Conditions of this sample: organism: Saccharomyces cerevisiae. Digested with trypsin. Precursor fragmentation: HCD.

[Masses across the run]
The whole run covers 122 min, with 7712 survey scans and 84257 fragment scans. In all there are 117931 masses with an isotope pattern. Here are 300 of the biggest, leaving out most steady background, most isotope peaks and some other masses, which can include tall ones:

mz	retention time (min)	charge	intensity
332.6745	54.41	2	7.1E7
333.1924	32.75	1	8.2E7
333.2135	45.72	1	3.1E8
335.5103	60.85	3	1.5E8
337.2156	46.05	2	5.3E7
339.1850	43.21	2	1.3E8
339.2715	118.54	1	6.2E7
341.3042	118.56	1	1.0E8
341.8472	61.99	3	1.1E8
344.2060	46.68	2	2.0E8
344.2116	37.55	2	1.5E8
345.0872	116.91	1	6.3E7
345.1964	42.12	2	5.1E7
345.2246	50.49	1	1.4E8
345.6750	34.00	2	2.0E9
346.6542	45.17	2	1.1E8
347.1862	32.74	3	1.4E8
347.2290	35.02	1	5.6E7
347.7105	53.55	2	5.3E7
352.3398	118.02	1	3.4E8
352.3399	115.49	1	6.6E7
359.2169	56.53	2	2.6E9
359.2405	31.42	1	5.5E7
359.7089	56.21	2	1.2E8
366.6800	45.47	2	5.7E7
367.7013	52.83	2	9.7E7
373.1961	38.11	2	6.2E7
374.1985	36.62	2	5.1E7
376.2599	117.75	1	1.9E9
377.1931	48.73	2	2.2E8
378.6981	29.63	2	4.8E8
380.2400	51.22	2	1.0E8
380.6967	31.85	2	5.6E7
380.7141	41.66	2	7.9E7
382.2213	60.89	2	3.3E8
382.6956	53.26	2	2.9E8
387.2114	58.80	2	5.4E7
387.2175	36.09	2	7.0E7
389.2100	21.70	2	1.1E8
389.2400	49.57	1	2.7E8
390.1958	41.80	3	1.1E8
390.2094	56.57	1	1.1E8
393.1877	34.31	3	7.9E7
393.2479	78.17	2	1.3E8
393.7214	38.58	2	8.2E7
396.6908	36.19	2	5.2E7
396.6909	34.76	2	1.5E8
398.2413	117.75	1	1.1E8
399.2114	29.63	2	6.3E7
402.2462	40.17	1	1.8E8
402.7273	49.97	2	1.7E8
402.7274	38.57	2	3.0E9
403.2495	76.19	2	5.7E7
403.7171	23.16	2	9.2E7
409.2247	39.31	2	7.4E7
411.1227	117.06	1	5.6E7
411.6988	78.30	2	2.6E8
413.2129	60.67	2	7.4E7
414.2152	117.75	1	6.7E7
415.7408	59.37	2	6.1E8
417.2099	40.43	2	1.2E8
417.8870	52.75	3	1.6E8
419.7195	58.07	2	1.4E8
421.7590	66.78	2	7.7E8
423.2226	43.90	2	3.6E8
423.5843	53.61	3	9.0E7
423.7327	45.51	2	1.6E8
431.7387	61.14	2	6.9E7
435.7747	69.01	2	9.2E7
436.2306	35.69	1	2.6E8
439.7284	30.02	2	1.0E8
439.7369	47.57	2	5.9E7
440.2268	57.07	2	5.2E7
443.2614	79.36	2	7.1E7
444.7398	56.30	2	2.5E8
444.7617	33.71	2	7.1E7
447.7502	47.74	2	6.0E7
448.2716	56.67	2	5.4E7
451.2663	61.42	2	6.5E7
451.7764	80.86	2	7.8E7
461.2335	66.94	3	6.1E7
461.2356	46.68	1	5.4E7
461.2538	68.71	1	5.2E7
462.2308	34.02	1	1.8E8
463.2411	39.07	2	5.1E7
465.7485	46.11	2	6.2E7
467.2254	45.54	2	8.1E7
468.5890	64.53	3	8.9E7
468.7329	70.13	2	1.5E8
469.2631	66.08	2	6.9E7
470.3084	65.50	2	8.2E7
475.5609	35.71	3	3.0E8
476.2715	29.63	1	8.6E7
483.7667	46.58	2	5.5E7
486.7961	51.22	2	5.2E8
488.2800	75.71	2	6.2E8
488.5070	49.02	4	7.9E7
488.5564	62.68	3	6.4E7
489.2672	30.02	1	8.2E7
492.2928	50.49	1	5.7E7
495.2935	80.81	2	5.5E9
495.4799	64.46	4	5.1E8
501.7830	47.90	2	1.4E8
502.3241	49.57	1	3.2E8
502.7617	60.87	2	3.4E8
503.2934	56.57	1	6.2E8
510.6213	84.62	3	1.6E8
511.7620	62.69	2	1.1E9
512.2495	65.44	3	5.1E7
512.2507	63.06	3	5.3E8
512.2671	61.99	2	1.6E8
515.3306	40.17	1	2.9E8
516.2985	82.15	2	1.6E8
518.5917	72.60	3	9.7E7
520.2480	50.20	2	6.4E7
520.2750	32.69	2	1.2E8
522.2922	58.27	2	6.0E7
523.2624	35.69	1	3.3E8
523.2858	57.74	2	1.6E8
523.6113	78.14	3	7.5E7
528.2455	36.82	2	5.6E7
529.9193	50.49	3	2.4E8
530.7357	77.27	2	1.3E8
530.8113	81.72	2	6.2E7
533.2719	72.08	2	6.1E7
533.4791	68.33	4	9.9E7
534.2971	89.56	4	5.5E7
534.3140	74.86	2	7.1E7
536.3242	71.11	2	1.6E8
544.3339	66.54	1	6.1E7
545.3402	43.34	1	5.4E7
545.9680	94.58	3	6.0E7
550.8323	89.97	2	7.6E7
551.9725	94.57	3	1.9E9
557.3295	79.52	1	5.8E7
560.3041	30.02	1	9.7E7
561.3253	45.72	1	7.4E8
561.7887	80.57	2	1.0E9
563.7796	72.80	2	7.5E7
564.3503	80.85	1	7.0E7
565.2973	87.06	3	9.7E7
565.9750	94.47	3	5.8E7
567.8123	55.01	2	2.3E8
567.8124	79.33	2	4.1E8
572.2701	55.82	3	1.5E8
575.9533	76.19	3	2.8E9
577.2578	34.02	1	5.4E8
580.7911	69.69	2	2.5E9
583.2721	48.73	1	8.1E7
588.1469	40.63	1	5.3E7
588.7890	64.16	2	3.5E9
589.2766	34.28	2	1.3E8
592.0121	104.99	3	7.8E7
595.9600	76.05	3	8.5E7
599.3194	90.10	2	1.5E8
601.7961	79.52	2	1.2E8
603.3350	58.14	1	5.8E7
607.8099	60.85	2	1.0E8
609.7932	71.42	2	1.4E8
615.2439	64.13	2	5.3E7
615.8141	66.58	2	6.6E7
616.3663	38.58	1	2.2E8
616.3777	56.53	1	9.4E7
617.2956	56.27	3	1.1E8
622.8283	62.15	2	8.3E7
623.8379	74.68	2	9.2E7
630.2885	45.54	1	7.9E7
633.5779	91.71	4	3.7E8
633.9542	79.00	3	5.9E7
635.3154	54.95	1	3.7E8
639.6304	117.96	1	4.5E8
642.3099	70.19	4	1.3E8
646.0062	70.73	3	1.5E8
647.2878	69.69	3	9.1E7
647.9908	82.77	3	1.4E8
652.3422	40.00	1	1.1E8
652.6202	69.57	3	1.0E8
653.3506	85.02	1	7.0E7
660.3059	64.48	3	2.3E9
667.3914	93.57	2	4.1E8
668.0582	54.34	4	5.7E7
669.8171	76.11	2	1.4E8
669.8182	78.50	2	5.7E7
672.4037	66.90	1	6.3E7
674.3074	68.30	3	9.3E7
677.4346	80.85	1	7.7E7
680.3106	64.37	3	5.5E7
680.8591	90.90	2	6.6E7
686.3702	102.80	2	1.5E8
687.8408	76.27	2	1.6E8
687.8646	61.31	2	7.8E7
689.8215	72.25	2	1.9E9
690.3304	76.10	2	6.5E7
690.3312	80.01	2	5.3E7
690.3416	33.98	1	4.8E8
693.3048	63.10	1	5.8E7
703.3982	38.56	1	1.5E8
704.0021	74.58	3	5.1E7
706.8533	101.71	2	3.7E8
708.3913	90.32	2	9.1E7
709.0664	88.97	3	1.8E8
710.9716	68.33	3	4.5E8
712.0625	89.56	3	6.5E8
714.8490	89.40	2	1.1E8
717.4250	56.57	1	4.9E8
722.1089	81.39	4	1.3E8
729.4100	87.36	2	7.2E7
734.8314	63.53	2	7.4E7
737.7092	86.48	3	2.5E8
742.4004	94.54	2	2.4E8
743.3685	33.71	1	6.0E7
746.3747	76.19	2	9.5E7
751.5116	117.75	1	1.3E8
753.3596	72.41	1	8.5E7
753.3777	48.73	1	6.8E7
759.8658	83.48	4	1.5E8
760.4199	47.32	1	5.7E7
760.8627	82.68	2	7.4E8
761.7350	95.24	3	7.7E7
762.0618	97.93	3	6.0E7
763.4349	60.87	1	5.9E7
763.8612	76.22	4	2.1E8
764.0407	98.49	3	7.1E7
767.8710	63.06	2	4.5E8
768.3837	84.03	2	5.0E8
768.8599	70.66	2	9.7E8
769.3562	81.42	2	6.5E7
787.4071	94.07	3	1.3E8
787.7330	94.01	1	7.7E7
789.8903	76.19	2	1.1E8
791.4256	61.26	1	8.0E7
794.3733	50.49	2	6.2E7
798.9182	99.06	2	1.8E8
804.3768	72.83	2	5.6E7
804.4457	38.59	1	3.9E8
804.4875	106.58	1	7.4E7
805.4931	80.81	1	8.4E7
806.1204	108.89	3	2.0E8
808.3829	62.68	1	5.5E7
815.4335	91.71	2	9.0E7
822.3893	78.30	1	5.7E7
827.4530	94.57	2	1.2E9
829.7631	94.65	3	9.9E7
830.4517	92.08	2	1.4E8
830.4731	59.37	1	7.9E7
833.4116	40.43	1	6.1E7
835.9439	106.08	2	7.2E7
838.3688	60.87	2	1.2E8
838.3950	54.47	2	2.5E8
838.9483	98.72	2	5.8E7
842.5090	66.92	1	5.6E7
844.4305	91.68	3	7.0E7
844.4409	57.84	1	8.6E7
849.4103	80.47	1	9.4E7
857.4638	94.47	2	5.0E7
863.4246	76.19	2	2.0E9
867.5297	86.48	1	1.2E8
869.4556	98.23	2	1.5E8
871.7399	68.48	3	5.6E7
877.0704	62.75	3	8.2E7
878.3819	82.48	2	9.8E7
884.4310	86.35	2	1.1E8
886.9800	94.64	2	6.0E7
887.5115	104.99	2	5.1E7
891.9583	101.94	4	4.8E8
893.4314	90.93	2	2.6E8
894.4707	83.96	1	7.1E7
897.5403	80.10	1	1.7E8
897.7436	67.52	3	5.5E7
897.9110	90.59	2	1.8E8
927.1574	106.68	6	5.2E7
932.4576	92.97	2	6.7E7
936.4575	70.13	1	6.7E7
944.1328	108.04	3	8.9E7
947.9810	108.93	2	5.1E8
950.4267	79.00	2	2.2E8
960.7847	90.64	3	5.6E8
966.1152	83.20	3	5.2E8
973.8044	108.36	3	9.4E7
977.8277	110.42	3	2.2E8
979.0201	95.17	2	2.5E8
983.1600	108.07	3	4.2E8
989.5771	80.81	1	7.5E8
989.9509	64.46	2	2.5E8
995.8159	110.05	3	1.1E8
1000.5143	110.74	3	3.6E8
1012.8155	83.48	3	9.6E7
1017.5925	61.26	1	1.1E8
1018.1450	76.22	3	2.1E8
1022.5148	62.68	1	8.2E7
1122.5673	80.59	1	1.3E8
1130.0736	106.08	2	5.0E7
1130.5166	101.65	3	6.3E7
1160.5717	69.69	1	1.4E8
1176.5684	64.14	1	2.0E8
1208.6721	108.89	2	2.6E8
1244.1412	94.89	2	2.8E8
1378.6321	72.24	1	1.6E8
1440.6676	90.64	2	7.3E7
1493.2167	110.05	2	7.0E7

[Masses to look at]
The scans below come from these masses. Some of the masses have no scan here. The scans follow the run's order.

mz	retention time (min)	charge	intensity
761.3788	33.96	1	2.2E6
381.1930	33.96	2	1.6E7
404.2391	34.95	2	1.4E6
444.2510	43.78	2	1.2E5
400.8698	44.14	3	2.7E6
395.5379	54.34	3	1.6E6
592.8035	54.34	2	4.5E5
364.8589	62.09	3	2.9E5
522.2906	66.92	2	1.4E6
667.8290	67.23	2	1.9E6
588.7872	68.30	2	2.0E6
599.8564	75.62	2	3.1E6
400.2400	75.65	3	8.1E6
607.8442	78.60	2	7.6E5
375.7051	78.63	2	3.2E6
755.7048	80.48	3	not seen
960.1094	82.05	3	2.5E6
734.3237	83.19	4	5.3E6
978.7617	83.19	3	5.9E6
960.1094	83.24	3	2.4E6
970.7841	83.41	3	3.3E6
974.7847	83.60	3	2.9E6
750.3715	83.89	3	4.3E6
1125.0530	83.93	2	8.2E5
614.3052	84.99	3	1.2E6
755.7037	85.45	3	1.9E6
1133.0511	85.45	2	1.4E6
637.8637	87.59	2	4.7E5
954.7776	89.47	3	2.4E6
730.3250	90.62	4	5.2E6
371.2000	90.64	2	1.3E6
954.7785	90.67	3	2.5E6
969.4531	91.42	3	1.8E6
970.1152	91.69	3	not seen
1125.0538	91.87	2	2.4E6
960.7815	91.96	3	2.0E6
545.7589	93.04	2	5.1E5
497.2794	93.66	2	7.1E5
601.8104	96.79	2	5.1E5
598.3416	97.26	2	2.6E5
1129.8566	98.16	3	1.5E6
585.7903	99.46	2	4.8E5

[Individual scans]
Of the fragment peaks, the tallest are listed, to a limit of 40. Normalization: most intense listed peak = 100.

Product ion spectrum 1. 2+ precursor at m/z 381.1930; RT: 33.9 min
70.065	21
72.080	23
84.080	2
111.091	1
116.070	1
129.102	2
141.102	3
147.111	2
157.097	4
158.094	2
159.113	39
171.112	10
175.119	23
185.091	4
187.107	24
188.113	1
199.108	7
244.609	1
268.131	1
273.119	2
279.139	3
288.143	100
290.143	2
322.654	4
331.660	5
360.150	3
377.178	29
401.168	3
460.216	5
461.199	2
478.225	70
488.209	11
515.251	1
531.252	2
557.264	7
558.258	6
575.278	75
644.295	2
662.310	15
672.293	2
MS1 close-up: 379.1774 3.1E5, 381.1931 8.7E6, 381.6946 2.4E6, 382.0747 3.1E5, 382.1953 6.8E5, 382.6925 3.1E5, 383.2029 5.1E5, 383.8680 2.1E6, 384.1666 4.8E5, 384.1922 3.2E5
Explained peaks:
288.143 y5^2
575.278 y5
478.225 y4
159.113 a2
377.178 y3
187.107 b2
175.119 y1
72.080 imm(V)
70.065 imm(P)
662.310 y6
171.112 internal-PT-CO
199.108 internal-PT
557.264 y5-H2O
460.216 y4-H2O
331.660 y6^2
322.654 y6-H2O^2
185.091 internal-SP
157.097 internal-SP-CO
279.139 y5-H2O^2
360.150 y3-NH3
401.168 internal-PTSD
461.199 y4-NH3
273.119 y2-NH3
158.094 y1-NH3
290.143 y2
644.295 y6-H2O
Candidate sequences:
1) VSPTSDR 99%

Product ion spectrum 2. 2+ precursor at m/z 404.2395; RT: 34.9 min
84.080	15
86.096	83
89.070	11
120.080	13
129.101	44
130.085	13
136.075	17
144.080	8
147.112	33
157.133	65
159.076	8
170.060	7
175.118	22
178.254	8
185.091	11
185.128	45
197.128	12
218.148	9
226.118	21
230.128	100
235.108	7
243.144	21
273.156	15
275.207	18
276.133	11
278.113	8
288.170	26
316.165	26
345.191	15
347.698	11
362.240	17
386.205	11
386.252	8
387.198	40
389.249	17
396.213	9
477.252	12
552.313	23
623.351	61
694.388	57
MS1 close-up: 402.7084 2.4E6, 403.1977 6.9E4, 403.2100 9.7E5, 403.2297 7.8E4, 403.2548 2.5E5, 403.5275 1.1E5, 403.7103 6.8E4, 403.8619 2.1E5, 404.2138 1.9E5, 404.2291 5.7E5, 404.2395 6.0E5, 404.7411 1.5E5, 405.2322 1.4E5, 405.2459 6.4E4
Explained peaks:
86.096 imm(L/I)
157.133 a2
623.351 y5
694.388 y6
185.128 b2
129.101 y1-H2O
147.112 y1
552.313 y4
243.144 internal-NK
275.207 y2
136.075 imm(Y)
389.249 y3
84.080 imm(K-NH3)
130.085 y1-NH3
347.698 y6^2
278.113 internal-YN
235.108 internal-AY
Candidate sequences:
1) LAAYNKK 99%

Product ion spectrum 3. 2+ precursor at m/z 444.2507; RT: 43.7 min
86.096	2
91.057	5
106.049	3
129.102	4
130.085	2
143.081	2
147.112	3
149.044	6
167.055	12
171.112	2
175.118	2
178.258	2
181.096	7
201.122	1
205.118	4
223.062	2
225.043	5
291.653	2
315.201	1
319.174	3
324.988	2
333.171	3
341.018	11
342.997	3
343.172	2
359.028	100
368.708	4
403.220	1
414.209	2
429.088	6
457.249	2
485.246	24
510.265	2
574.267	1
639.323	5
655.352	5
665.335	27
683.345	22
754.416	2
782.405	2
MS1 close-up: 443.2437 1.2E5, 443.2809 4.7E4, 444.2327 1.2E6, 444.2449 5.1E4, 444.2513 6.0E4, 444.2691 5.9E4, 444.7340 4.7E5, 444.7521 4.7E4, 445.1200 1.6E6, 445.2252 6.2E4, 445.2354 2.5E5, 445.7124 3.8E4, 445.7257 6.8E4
Explained peaks:
129.102 y1-H2O
147.112 y1
143.081 b2
130.085 y1-NH3
86.096 imm(L/I)
Candidate sequences:
1) AAAGAGSAALK 60%

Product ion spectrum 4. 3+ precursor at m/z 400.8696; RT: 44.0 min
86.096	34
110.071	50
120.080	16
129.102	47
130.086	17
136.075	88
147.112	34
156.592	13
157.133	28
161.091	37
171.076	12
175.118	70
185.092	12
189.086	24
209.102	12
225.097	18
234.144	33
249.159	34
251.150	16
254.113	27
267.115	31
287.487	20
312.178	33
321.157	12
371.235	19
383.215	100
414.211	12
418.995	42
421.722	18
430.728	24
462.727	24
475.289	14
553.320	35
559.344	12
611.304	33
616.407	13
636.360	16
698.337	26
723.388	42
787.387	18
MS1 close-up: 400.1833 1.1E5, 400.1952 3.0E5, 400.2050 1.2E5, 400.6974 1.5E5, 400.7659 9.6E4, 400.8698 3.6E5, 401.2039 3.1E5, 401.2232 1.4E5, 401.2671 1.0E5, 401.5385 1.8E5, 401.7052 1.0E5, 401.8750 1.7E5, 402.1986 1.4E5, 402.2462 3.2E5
Explained peaks:
383.215 y3
136.075 imm(Y)
175.118 y1
110.071 imm(H)
723.388 y7-CH4SO
553.320 y5
86.096 imm(L/I)
249.159 a2
312.178 y2
462.727 y8^2
430.728 y8-CH4SO^2
225.097 internal-HS
787.387 y7
636.360 y6-CH4SO
251.150 internal-LH
156.592 y2^2
414.211 b3
209.102 internal-AH
Candidate sequences:
1) YLHSM(ox)GLAHR 99%

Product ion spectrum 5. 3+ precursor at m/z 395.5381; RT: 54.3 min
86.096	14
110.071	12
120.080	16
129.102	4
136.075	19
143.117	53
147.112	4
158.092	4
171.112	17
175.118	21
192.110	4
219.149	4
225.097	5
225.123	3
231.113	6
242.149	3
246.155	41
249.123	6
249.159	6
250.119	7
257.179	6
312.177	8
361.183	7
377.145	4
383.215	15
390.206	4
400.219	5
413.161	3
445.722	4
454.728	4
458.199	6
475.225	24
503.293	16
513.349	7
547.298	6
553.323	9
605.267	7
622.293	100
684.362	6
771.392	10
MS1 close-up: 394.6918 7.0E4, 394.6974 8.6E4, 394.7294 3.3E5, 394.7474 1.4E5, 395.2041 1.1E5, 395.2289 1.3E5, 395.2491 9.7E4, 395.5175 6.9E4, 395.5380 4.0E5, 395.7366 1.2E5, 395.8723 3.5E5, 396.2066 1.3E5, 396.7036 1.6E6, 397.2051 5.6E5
Against scan 4, this peptide measures about 15.99 Da lighter. The peaks in common include scan 4's y1, y2, y3 and y5. Moved by the same mass, divided by the ion's charge: that scan's y7 to 771.392, y8^2 to 454.728.
Explained peaks:
175.118 y1
136.075 imm(Y)
383.215 y3
86.096 imm(L/I)
110.071 imm(H)
771.392 y7
553.323 y5
312.177 y2
684.362 y6
249.159 a2
192.110 y3^2
158.092 y1-NH3
454.728 y8^2
445.722 y8-H2O^2
413.161 internal-HSMG
242.149 internal-GLA
Candidate sequences:
1) YLHSMGLAHR 99%

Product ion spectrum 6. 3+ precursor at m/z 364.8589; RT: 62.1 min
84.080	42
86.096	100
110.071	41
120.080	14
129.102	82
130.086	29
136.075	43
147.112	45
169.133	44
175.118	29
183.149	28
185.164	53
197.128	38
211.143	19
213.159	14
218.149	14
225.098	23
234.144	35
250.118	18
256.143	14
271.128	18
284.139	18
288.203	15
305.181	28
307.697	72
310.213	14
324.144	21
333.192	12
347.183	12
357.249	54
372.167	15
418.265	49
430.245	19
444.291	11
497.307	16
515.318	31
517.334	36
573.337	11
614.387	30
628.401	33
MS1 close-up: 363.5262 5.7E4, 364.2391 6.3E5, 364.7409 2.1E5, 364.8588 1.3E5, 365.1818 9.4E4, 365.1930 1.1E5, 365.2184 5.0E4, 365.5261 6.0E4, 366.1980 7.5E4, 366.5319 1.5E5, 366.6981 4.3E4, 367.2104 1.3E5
Explained peaks:
129.102 y1-H2O
147.112 y1
136.075 imm(Y)
84.080 imm(K-NH3)
110.071 imm(H)
130.086 y1-NH3
225.098 b2
430.245 y3
372.167 b3
120.080 imm(F)
333.192 y2
Candidate sequences:
1) HSFYKPWK 98%

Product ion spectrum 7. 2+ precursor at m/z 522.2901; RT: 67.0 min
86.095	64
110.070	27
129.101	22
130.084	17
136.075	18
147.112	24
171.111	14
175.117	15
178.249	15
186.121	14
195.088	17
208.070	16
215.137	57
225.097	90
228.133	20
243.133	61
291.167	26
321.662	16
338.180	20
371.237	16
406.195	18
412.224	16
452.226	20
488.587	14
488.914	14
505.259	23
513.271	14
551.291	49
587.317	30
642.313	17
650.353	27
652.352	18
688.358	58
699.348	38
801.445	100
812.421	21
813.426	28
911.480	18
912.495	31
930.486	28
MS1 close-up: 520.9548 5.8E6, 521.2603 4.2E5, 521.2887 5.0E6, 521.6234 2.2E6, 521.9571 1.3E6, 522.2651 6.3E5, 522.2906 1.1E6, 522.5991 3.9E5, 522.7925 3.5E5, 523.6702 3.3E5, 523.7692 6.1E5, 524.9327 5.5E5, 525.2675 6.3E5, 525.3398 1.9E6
Explained peaks:
801.445 y7
86.095 imm(L/I)
243.133 b2
688.358 y6
215.137 a2
587.317 y5
930.486 y8
371.237 y3
175.117 y1
Candidate sequences:
1) IELTSEPVR 99%

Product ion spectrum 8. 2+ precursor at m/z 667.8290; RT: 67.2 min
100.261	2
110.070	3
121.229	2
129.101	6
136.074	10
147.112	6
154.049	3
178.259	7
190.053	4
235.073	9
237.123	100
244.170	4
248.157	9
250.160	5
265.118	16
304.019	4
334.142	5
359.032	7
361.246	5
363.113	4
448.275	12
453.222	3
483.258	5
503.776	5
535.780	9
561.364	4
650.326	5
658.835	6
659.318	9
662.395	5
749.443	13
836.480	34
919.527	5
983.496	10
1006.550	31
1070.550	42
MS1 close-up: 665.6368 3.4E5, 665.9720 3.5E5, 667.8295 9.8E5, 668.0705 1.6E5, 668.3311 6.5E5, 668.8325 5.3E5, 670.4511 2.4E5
Explained peaks:
237.123 a2
1070.550 y10
836.480 y8
1006.550 y10-CH4SO
265.118 b2
749.443 y7
448.275 y4
983.496 y9
136.074 imm(Y)
659.318 precursor-NH3^2
235.073 internal-SM(ox)
248.157 y2
535.780 y10^2
129.101 y1-H2O
658.835 precursor-H2O^2
147.112 y1
361.246 y3
334.142 b3-H2O
503.776 y10-CH4SO^2
483.258 y9-H2O^2
561.364 y5
Candidate sequences:
1) TYSM(ox)SSTLSLTK 99%

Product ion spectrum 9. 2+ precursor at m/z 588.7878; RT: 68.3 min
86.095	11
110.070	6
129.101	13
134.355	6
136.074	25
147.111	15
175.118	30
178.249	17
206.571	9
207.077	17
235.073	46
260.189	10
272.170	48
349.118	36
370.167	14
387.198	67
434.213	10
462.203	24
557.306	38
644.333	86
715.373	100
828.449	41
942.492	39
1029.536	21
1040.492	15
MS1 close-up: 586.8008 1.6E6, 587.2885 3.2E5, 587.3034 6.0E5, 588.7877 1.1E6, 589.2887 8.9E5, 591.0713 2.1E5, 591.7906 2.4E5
Explained peaks: no ion series assigned
Candidate sequences: no reliable match

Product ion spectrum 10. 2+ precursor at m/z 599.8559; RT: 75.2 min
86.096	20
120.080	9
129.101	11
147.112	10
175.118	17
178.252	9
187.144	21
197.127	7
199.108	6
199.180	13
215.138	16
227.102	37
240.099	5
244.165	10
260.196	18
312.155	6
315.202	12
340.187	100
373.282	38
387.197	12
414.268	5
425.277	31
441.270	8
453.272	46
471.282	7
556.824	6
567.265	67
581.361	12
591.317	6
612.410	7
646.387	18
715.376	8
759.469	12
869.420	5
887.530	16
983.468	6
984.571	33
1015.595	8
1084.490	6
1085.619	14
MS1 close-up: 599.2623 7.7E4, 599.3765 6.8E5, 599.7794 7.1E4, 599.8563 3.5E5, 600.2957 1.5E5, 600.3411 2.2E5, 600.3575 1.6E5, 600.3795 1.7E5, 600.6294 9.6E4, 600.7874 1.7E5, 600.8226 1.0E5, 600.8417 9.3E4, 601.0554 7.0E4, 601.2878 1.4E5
Explained peaks:
984.571 y10
187.144 a2
86.096 imm(L/I)
215.138 b2
1085.619 y11
315.202 y3
129.101 y1-H2O
244.165 y2
147.112 y1
612.410 y6
197.127 b2-H2O
312.155 b3-H2O
414.268 y4
Candidate sequences:
1) ITDGSLVVVAPK 99%

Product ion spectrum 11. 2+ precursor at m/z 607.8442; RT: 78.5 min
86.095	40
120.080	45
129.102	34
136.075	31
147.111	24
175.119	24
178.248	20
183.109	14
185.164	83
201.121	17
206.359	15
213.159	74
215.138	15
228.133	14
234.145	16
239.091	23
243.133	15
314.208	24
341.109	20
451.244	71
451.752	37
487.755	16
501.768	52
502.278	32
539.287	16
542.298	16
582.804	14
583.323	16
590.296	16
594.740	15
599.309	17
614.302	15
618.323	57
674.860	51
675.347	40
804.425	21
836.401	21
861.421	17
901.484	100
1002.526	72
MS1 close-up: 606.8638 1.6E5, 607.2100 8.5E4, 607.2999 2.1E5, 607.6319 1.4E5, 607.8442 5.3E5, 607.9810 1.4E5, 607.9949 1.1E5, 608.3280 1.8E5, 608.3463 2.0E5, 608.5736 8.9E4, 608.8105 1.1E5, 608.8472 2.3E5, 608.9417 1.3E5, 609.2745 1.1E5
Explained peaks:
901.484 y7
185.164 a2
213.159 b2
1002.526 y8
451.244 y7^2
501.768 y8^2
86.095 imm(L/I)
129.102 y1-H2O
314.208 b3
147.111 y1
804.425 y6
201.121 internal-VT
542.298 y9-H2O^2
243.133 internal-EL
215.138 internal-EL-CO
Candidate sequences:
1) IVTPC[+71.0371]QELLK 90%

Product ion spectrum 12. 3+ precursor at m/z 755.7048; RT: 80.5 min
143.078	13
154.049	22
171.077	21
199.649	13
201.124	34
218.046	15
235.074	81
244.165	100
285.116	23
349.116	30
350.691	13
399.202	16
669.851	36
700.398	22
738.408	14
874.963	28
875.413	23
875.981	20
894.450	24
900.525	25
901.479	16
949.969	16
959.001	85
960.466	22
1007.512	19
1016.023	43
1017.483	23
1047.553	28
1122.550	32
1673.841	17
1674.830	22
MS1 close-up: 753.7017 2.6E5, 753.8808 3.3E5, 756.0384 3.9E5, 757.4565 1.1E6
Explained peaks:
244.165 y2
959.001 y18^2
235.074 b2
1016.023 y19^2
201.124 internal-SI
349.116 b3
874.963 y16^2
900.525 y9
700.398 y7
171.077 b2-CH4SO
1007.512 y19-NH3^2
901.479 y17-H2O^2
Candidate sequences:
1) SM(ox)NPAFQTSHTFSIGSQALPK 90%

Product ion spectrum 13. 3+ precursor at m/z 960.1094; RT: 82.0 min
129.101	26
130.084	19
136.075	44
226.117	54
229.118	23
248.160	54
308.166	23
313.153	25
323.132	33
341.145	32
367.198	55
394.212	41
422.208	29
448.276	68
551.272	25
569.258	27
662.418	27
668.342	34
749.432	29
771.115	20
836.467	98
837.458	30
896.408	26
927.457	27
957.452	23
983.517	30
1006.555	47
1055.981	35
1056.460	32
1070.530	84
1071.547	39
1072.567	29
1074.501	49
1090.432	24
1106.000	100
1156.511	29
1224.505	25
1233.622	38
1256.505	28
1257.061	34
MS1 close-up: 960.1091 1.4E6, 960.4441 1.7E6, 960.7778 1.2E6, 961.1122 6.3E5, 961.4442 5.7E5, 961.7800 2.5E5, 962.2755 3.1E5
Explained peaks:
1106.000 y20^2
836.467 y8
1070.530 y10
448.276 y4
367.198 b4
226.117 a3
248.160 y2
136.075 imm(Y)
1233.622 y11
1056.460 b20-H2O^2
983.517 y9
749.432 y7
662.418 y6
569.258 b6
129.101 y1-H2O
229.118 internal-LD
130.084 y1-NH3
Candidate sequences:
1) D(-h2o)GVLDSVTDQDSKDSTYSM(ox)SSTLSLTK 20%
2) DGVLDS(-h2o)VTDQDSKDSTYSM(ox)SSTLSLTK 10%
3) DGVLD(-h2o)SVTDQDSKDSTYSM(ox)SSTLSLTK 5%

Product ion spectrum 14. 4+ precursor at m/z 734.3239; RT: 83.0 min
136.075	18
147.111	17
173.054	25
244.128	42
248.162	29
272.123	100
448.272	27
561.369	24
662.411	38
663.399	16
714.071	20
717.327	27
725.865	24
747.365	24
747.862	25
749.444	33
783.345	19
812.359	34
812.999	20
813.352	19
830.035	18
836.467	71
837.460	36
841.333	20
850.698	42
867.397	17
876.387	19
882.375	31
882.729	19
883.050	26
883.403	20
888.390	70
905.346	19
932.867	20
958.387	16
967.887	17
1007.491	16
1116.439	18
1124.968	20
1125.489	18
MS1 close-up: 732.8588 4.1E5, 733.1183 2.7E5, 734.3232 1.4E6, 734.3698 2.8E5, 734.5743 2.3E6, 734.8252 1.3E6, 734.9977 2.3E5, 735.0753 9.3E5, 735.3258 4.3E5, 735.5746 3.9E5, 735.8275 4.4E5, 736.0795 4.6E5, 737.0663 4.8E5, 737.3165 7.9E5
Against scan 8, this peptide measures about 1599.62 Da heavier. Shared peaks include that scan's y1, y2, y4, y5, y7 and y8.
Explained peaks:
272.123 b3
836.467 y8
888.390 y24^3
850.698 y23^3
244.128 a3
662.411 y6
812.359 y22^3
749.444 y7
248.162 y2
448.272 y4
173.054 b2
561.369 y5
1124.968 y20^2
932.867 b17^2
783.345 y21^3
136.075 imm(Y)
967.887 b18-NH3^2
147.111 y1
Candidate sequences:
1) DGVLDSVTDQDSKDSTYSM(ox)SSTLSLTK, carrying a calcium ion in place of two protons (+37.947 Da) at an undetermined site 90%

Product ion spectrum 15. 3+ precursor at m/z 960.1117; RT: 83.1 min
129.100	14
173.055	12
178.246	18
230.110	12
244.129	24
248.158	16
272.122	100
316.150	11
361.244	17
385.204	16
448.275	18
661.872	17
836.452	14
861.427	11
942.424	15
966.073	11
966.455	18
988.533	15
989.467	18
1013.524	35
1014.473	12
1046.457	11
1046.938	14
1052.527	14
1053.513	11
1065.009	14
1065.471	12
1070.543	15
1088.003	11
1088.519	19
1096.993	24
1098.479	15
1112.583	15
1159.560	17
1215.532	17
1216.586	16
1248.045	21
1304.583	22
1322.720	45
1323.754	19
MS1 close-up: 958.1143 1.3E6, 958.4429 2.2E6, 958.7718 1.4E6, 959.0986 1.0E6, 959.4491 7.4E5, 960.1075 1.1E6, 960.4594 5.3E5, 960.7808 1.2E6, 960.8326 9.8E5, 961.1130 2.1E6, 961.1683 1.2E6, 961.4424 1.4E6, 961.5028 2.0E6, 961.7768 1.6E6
Explained peaks: no ion series assigned
Candidate sequences: no reliable match

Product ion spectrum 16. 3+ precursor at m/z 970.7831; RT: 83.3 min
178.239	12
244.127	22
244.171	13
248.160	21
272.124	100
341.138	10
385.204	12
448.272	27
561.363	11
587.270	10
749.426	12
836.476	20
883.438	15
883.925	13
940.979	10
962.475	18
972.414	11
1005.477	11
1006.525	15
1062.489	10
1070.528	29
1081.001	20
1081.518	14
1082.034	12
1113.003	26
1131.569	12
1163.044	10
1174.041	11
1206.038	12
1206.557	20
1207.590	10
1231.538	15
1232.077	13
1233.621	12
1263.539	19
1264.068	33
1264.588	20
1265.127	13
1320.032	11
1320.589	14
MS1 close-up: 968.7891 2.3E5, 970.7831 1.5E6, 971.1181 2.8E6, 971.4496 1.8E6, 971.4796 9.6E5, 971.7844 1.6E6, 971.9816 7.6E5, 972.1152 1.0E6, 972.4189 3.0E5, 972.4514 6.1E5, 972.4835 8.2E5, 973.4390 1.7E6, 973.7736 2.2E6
Against scan 14, this peptide measures about 23.94 Da lighter. Shared peaks include scan 14's b3, y2, y4, y5 and y8. Moved by the same mass, divided by the ion's charge: scan 14's y20^2 to 1113.003.
Explained peaks:
272.124 b3
1070.528 y10
448.272 y4
1113.003 y20^2
244.127 a3
248.160 y2
836.476 y8
883.438 y16^2
749.426 y7
1233.621 y11
385.204 b4
1206.038 y22^2
561.363 y5
1062.489 y19^2
587.270 b6
Candidate sequences:
1) DGVLDSVTDQDSK(me)DSTYSM(ox)SSTLSLTK 50%
2) DGVLDSVTDQDSKD(me)STYSM(ox)SSTLSLTK 20%
3) DGVLDSVTD(me)QDSKDSTYSM(ox)SSTLSLTK 10%
4) DGVLDSVTDQD(me)SKDSTYSM(ox)SSTLSLTK 10%

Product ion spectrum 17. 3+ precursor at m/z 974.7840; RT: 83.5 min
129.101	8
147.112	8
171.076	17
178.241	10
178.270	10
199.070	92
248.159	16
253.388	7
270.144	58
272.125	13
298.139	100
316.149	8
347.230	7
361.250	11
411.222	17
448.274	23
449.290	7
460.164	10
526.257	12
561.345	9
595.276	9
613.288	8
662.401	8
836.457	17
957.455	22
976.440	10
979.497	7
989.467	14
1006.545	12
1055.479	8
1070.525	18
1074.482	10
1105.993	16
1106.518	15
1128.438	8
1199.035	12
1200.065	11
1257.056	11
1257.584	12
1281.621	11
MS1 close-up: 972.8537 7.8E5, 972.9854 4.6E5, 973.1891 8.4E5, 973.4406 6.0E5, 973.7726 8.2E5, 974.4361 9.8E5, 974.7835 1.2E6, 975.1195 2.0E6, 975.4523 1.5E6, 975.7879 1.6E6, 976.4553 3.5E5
Compared with scan 14, this peptide measures about 11.94 Da lighter. Recurring here: scan 14's y1, y2, y4, y6 and y8.
Explained peaks:
298.139 b3
199.070 b2
270.144 a3
448.274 y4
1070.525 y10
411.222 b4
836.457 y8
171.076 a2
1105.993 y20^2
248.159 y2
989.467 y18-NH3^2
526.257 b5
1199.035 y22^2
361.250 y3
460.164 internal-TDQD
595.276 b6-H2O
662.401 y6
316.149 internal-LDS
147.112 y1
1055.479 y19^2
129.101 y1-H2O
613.288 b6
Candidate sequences:
1) (+26)-DGVLDSVTDQDSKDSTYSM(ox)SSTLSLTK 90%

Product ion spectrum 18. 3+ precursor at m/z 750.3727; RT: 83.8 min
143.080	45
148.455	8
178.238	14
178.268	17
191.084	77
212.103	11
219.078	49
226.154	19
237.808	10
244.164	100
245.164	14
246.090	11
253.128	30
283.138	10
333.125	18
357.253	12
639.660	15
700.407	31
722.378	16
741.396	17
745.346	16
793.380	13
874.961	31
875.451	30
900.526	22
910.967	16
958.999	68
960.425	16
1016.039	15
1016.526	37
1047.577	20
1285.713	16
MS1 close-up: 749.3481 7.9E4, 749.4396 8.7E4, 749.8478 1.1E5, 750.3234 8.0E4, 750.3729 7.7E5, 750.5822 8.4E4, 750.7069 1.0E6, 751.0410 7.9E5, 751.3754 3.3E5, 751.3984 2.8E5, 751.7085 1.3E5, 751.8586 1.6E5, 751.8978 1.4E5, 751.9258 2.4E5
Relative to scan 12, this peptide measures about 16.00 Da lighter. The peaks in common include scan 12's y2, y7, y9, y16^2, y18^2 and y19^2. Shifted by that mass: scan 12's b2 to 219.078, b3 to 333.125.
Explained peaks:
244.164 y2
191.084 a2
958.999 y18^2
219.078 b2
700.407 y7
874.961 y16^2
900.526 y9
1047.577 y10
226.154 y2-H2O
333.125 b3
1285.713 y12
1016.039 y19^2
357.253 y3
212.103 internal-NP
Candidate sequences:
1) SMNPAFQTSHTFSIGSQALPK 90%

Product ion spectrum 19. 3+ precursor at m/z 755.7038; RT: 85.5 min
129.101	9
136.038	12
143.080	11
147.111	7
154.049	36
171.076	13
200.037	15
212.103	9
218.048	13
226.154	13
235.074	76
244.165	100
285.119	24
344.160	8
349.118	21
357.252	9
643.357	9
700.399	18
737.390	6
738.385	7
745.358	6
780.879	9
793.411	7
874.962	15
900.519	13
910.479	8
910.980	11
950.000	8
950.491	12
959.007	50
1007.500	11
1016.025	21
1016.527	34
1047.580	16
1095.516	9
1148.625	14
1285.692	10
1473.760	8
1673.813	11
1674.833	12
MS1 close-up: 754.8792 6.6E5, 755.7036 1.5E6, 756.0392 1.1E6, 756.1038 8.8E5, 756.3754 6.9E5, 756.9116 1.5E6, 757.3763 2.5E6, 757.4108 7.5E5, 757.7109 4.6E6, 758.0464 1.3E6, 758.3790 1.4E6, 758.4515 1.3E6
The same precursor as scan 12, but 5 min later. Recurring here: that scan's b2, b3, y2, y7, y9, y16^2, y18^2 and y19^2.
Explained peaks:
244.165 y2
235.074 b2
959.007 y18^2
1016.527 y19^2 13C
285.119 b3-CH4SO
349.118 b3
1016.025 y19^2
700.399 y7
1047.580 y10
874.962 y16^2
1148.625 y11
900.519 y9
171.076 b2-CH4SO
226.154 y2-H2O
950.491 y18-NH3^2
910.980 y17^2 13C
1007.500 y19-NH3^2
1285.692 y12
129.101 y1-H2O
643.357 y12^2
212.103 internal-NP
357.252 y3
344.160 internal-GSQA
910.479 y17^2
1473.760 y14
950.000 y18-H2O^2
147.111 y1
737.390 y14^2
Candidate sequences:
1) SM(ox)NPAFQTSHTFSIGSQALPK 99%

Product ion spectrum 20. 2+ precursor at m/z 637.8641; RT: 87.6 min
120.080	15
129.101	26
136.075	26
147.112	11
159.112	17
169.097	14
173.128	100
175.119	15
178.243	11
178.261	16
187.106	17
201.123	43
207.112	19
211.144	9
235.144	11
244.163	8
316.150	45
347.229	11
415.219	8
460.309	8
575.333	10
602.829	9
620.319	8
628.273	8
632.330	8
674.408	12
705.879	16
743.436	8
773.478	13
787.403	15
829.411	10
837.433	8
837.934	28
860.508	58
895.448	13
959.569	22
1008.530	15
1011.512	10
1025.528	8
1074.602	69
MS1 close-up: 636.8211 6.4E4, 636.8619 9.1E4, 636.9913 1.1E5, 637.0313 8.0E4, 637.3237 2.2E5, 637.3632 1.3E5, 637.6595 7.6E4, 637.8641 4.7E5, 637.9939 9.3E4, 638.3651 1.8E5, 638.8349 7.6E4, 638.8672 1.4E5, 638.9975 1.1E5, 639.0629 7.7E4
Explained peaks:
173.128 a2
1074.602 y10
860.508 y8
316.150 b3
201.123 b2
129.101 y1-H2O
959.569 y9
159.112 internal-VS-CO
187.106 internal-VS
169.097 internal-VS-H2O
773.478 y7
674.408 y6
347.229 y3
147.112 y1
575.333 y5
460.309 y4
415.219 b4
Candidate sequences:
1) TVDVSVVDLTVK 99%

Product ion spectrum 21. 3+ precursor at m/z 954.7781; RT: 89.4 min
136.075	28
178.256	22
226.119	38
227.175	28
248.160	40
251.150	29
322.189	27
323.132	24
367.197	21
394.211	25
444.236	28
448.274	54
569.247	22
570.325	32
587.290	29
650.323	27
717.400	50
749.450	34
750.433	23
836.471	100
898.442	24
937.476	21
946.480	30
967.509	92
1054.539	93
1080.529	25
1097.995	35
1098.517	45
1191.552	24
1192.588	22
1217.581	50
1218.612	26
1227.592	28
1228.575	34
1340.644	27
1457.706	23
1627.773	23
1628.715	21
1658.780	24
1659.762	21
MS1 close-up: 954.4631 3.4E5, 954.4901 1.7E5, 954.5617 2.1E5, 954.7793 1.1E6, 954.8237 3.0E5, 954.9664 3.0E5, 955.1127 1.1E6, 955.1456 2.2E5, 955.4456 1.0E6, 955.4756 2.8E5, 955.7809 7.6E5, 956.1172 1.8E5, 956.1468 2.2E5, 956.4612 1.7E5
Explained peaks:
836.471 y8
1054.539 y10
967.509 y9
448.274 y4
248.160 y2
226.119 a3
1097.995 y20^2
136.075 imm(Y)
569.247 b6
367.197 b4
Candidate sequences:
1) D(-h2o)GVLDSVTDQDSKDSTYSMSSTLSLTK 20%
2) DGVLDS(-h2o)VTDQDSKDSTYSMSSTLSLTK 10%
3) DGVLD(-h2o)SVTDQDSKDSTYSMSSTLSLTK 5%

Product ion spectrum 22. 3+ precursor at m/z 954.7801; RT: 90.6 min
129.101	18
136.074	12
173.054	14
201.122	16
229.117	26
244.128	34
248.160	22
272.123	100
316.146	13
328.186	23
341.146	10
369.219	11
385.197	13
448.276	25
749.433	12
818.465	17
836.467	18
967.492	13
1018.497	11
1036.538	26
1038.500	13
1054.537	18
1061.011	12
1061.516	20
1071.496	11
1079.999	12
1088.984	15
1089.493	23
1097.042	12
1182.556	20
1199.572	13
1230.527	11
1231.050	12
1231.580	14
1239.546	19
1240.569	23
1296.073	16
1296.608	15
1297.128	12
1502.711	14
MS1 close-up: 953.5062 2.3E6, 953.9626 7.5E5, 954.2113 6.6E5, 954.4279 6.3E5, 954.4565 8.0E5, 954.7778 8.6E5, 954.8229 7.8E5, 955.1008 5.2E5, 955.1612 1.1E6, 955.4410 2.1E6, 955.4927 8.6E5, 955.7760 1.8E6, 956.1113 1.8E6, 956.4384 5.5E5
Explained peaks: no ion series assigned
Candidate sequences: unknown

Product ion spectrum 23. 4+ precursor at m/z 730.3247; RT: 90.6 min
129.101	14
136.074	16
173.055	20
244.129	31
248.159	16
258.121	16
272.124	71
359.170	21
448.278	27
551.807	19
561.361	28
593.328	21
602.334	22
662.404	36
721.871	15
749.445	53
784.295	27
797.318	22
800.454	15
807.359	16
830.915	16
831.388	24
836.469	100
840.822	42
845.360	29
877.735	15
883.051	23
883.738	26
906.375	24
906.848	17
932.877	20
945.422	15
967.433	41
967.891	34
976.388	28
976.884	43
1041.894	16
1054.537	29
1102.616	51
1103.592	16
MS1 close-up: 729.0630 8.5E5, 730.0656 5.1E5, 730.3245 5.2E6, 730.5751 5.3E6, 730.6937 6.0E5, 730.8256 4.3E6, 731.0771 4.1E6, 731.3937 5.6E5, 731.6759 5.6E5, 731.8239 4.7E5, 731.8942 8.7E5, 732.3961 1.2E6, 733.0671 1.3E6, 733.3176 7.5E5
Explained peaks:
836.469 y8
272.124 b3
749.445 y7
976.884 b18^2 13C
662.404 y6
967.891 b18-NH3^2
244.129 a3
845.360 y23^3
1054.537 y10
976.388 b18^2
561.361 y5
448.278 y4
883.051 y24^3
932.877 b17^2
173.055 b2
136.074 imm(Y)
1041.894 b19^2
248.159 y2
129.101 y1-H2O
Candidate sequences:
1) DGVLDSVTDQDSKDSTYSMSSTLSLTK plus a calcium ion in place of two protons (+37.947 Da), site not determined 40%

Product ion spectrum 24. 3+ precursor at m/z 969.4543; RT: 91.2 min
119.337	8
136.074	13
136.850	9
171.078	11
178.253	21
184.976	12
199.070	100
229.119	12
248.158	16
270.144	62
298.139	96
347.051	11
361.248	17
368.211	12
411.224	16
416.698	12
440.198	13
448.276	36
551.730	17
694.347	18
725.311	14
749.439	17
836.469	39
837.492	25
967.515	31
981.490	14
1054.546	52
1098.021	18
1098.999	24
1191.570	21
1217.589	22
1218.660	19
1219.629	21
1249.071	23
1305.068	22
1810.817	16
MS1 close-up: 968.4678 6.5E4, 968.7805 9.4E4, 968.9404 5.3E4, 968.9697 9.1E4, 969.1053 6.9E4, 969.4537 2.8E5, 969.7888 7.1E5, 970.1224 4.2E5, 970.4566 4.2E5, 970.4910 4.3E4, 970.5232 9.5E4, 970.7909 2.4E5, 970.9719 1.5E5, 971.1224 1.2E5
Explained peaks:
199.070 b2
298.139 b3
270.144 a3
1054.546 y10
836.469 y8
448.276 y4
967.515 y9
1217.589 y11
694.347 b7-H2O
1098.021 y20^2
749.439 y7
361.248 y3
248.158 y2
411.224 b4
136.074 imm(Y)
229.119 internal-LD
171.078 a2
Candidate sequences:
1) (+26)-DGVLDSVTDQDSKDSTYSMSSTLSLTK 40%

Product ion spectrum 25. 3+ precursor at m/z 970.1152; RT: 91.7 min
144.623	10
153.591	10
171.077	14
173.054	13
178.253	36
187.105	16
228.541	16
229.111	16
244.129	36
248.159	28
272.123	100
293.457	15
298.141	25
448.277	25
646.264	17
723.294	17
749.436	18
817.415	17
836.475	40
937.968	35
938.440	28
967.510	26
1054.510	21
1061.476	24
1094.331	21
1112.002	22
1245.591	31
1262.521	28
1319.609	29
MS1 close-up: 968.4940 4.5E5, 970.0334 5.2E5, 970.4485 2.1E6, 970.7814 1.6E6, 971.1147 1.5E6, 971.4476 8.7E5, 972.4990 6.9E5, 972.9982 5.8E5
Explained peaks:
272.123 b3
836.475 y8
244.129 a3
1245.591 y11
248.159 y2
967.510 y9
448.277 y4
1061.476 y19^2
1112.002 y20^2
749.436 y7
173.054 b2
Candidate sequences:
1) DGVLDSVTDQDSKDSTYS(fo)MSSTLSLTK 30%

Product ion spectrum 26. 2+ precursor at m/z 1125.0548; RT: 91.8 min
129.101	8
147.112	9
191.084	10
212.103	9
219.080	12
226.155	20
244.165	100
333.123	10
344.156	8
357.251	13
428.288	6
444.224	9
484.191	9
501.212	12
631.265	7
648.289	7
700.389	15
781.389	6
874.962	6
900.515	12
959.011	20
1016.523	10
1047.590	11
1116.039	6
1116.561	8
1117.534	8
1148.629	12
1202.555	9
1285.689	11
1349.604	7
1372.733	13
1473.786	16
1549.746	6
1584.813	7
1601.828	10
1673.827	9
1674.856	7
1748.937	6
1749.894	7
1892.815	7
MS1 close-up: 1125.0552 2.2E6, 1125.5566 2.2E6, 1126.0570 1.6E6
The same neutral mass as scan 18, in a different charge state, but 8 min later. Shared peaks include that scan's b3, y2, y3, y9, y10, y12, y16^2 and y18^2.
Explained peaks:
244.165 y2
959.011 y18^2
226.155 y2-H2O
1473.786 y14
700.389 y7
357.251 y3
1372.733 y13
1148.629 y11
900.515 y9
219.080 b2
501.212 b5
1047.590 y10
1285.689 y12
333.123 b3
1601.828 y15
191.084 a2
444.224 internal-PAFQ
147.112 y1
212.103 internal-NP
484.191 b5-NH3
129.101 y1-H2O
1116.561 precursor-NH3^2
344.156 internal-GSQA
1584.813 y15-NH3
1349.604 b12
631.265 b6-NH3
648.289 b6
1116.039 precursor-H2O^2
428.288 y4
874.962 y16^2
Candidate sequences:
1) SMNPAFQTSHTFSIGSQALPK 99%

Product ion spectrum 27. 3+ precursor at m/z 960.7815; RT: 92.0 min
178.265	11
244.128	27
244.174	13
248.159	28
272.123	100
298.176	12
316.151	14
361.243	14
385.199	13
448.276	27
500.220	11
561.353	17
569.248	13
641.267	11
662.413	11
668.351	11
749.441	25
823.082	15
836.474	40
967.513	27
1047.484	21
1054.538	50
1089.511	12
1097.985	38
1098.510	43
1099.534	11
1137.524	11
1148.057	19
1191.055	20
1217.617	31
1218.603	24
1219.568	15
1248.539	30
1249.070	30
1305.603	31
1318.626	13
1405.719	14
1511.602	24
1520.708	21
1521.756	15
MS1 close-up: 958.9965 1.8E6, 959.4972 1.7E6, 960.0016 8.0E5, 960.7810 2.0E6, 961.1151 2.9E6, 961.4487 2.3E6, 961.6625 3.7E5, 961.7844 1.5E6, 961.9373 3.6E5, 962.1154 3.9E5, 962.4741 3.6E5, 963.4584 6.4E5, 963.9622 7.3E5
Against scan 17, the neutral mass is about 42.01 Da lighter. The peaks in common include scan 17's y2, y3, y4, y6 and y8.
Explained peaks:
272.123 b3
1054.538 y10
836.474 y8
1097.985 y20^2
1217.617 y11
248.159 y2
967.513 y9
244.128 a3
448.276 y4
749.441 y7
1047.484 y19^2
1520.708 y14
1191.055 y22^2
561.353 y5
316.151 internal-LDS
361.243 y3
569.248 b6-H2O
1089.511 y20-NH3^2
662.413 y6
Candidate sequences:
1) DGVLDSVTDQDSKDSTYSMSSTLSLTK 99%

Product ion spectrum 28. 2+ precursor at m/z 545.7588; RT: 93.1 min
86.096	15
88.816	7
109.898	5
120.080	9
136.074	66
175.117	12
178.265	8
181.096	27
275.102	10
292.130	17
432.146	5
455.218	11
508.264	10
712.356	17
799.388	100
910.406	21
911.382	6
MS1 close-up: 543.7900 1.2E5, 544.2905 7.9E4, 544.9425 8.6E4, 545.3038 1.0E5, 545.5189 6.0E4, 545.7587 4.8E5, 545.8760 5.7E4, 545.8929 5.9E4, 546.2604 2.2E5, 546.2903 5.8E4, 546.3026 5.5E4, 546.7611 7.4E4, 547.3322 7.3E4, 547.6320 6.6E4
Explained peaks:
799.388 y6
136.074 imm(Y)
910.406 y7-NH3
292.130 b2
712.356 y5
175.117 y1
455.218 y7-H2O^2
508.264 y3
275.102 b2-NH3
120.080 imm(F)
Candidate sequences:
1) YQSGFFWR 98%

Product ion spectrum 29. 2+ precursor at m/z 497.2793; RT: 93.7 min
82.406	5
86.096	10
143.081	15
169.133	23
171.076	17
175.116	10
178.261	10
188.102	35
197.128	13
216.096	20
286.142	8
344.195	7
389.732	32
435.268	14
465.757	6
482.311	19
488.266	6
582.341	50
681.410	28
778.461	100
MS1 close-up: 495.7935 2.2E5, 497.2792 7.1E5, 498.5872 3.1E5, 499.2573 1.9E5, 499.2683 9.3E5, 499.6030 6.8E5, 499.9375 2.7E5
Explained peaks:
778.461 y6
582.341 y4
188.102 a2
389.732 y6^2
681.410 y5
169.133 internal-PV-CO
216.096 b2
435.268 y3
197.128 internal-PV
86.096 imm(L/I)
175.116 y1
344.195 internal-PVF
488.266 precursor-H2O^2
Candidate sequences:
1) NTPVFFLR 90%
2) NTPVFFIR 5%

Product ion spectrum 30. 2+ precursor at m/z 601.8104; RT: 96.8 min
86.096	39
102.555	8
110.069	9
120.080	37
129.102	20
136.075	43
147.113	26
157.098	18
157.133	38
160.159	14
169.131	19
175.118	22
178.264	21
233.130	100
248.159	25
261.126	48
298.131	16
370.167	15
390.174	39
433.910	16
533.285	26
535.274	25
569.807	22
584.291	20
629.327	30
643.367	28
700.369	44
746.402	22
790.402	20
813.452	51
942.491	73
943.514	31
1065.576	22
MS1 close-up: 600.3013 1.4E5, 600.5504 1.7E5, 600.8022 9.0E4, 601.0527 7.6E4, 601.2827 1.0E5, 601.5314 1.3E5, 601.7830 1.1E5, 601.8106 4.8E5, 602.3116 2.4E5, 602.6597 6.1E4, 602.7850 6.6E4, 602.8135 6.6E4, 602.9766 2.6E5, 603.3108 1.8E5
Explained peaks:
233.130 a2
942.491 y8
813.452 y7
261.126 b2
700.369 y6
136.075 imm(Y)
390.174 b3
86.096 imm(L/I)
120.080 imm(F)
629.327 y5
147.113 y1
248.159 y2
569.807 precursor-CH4SO^2
129.102 y1-H2O
Candidate sequences:
1) M(ox)LELAAYFTK 99%

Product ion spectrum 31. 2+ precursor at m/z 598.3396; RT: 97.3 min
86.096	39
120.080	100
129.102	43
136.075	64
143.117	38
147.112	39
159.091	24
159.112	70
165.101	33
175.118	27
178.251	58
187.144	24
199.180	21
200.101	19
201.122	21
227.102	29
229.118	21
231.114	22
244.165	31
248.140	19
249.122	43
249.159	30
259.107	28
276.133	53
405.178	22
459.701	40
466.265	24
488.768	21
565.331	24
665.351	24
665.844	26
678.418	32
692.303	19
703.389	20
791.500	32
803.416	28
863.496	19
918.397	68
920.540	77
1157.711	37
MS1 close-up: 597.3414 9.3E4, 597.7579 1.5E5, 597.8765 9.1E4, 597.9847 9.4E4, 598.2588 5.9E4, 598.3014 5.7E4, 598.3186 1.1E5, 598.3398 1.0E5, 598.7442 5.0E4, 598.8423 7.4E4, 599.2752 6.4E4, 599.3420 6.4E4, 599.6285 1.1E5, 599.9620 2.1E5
Explained peaks:
120.080 imm(F)
920.540 y8
276.133 b2
129.102 y1-H2O
86.096 imm(L/I)
147.112 y1
678.418 y6
791.500 y7
259.107 b2-NH3
565.331 y5
466.265 y4
405.178 b3
248.140 a2
Candidate sequences:
1) FQELLVTAFK 99%

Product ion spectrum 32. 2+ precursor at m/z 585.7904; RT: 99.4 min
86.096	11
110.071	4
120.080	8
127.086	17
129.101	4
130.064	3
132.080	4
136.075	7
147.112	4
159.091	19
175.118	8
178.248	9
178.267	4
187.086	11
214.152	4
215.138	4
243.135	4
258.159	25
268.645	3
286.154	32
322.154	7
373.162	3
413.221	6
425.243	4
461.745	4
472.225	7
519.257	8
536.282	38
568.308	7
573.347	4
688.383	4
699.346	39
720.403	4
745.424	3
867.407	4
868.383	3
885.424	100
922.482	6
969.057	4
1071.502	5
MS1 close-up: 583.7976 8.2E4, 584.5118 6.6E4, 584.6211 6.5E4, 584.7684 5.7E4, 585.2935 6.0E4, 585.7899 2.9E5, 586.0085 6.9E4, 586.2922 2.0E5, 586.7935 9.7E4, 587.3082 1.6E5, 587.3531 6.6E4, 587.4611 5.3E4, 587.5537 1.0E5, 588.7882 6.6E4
Explained peaks:
885.424 y6
699.346 y5
536.282 y4
286.154 b2
258.159 a2
159.091 imm(W)
175.118 y1
519.257 y4-NH3
136.075 imm(Y)
1071.502 y7
867.407 y6-H2O
373.162 internal-WW
268.645 y4^2
Candidate sequences:
1) VWWYPYTR 99%

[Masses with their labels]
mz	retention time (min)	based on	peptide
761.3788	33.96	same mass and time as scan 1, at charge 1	VSPTSDR
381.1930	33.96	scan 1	VSPTSDR
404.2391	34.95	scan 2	LAAYNKK
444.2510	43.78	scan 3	AAAGAGSAALK (uncertain)
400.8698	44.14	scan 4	YLHSM(ox)GLAHR
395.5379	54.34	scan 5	YLHSMGLAHR
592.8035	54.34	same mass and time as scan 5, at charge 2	YLHSMGLAHR
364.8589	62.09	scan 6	HSFYKPWK
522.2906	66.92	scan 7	IELTSEPVR
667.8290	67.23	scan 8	TYSM(ox)SSTLSLTK
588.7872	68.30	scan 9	unlabelled
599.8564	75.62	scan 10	ITDGSLVVVAPK
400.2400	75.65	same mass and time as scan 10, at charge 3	ITDGSLVVVAPK
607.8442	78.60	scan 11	IVTPC[+71.0371]QELLK
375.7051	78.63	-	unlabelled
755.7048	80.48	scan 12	SM(ox)NPAFQTSHTFSIGSQALPK
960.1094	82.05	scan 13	D(-h2o)GVLDSVTDQDSKDSTYSM(ox)SSTLSLTK (only a guess)
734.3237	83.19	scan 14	DGVLDSVTDQDSKDSTYSM(ox)SSTLSLTK, carrying a calcium ion in place of two protons (+37.947 Da) at an undetermined site
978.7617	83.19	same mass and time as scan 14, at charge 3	DGVLDSVTDQDSKDSTYSM(ox)SSTLSLTK, carrying a calcium ion in place of two protons (+37.947 Da) at an undetermined site
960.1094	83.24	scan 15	unlabelled
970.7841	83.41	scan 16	DGVLDSVTDQDSK(me)DSTYSM(ox)SSTLSLTK (site uncertain)
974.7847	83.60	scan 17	(+26)-DGVLDSVTDQDSKDSTYSM(ox)SSTLSLTK
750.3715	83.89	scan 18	SMNPAFQTSHTFSIGSQALPK
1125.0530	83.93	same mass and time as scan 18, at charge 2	SMNPAFQTSHTFSIGSQALPK
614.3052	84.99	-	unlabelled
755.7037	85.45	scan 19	SM(ox)NPAFQTSHTFSIGSQALPK
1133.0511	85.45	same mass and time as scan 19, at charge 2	SM(ox)NPAFQTSHTFSIGSQALPK
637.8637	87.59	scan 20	TVDVSVVDLTVK
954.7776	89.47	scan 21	D(-h2o)GVLDSVTDQDSKDSTYSMSSTLSLTK (only a guess)
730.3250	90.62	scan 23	DGVLDSVTDQDSKDSTYSMSSTLSLTK with a calcium ion in place of two protons (+37.947 Da); the site is not settled (only a guess)
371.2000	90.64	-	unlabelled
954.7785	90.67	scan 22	unlabelled
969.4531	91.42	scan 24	(+26)-DGVLDSVTDQDSKDSTYSMSSTLSLTK (only a guess)
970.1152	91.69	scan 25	DGVLDSVTDQDSKDSTYS(fo)MSSTLSLTK (only a guess)
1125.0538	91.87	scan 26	SMNPAFQTSHTFSIGSQALPK
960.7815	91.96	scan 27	DGVLDSVTDQDSKDSTYSMSSTLSLTK
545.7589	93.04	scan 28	YQSGFFWR
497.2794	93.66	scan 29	NTPVFFLR
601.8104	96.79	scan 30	M(ox)LELAAYFTK
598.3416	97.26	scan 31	FQELLVTAFK
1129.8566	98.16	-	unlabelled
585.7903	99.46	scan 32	VWWYPYTR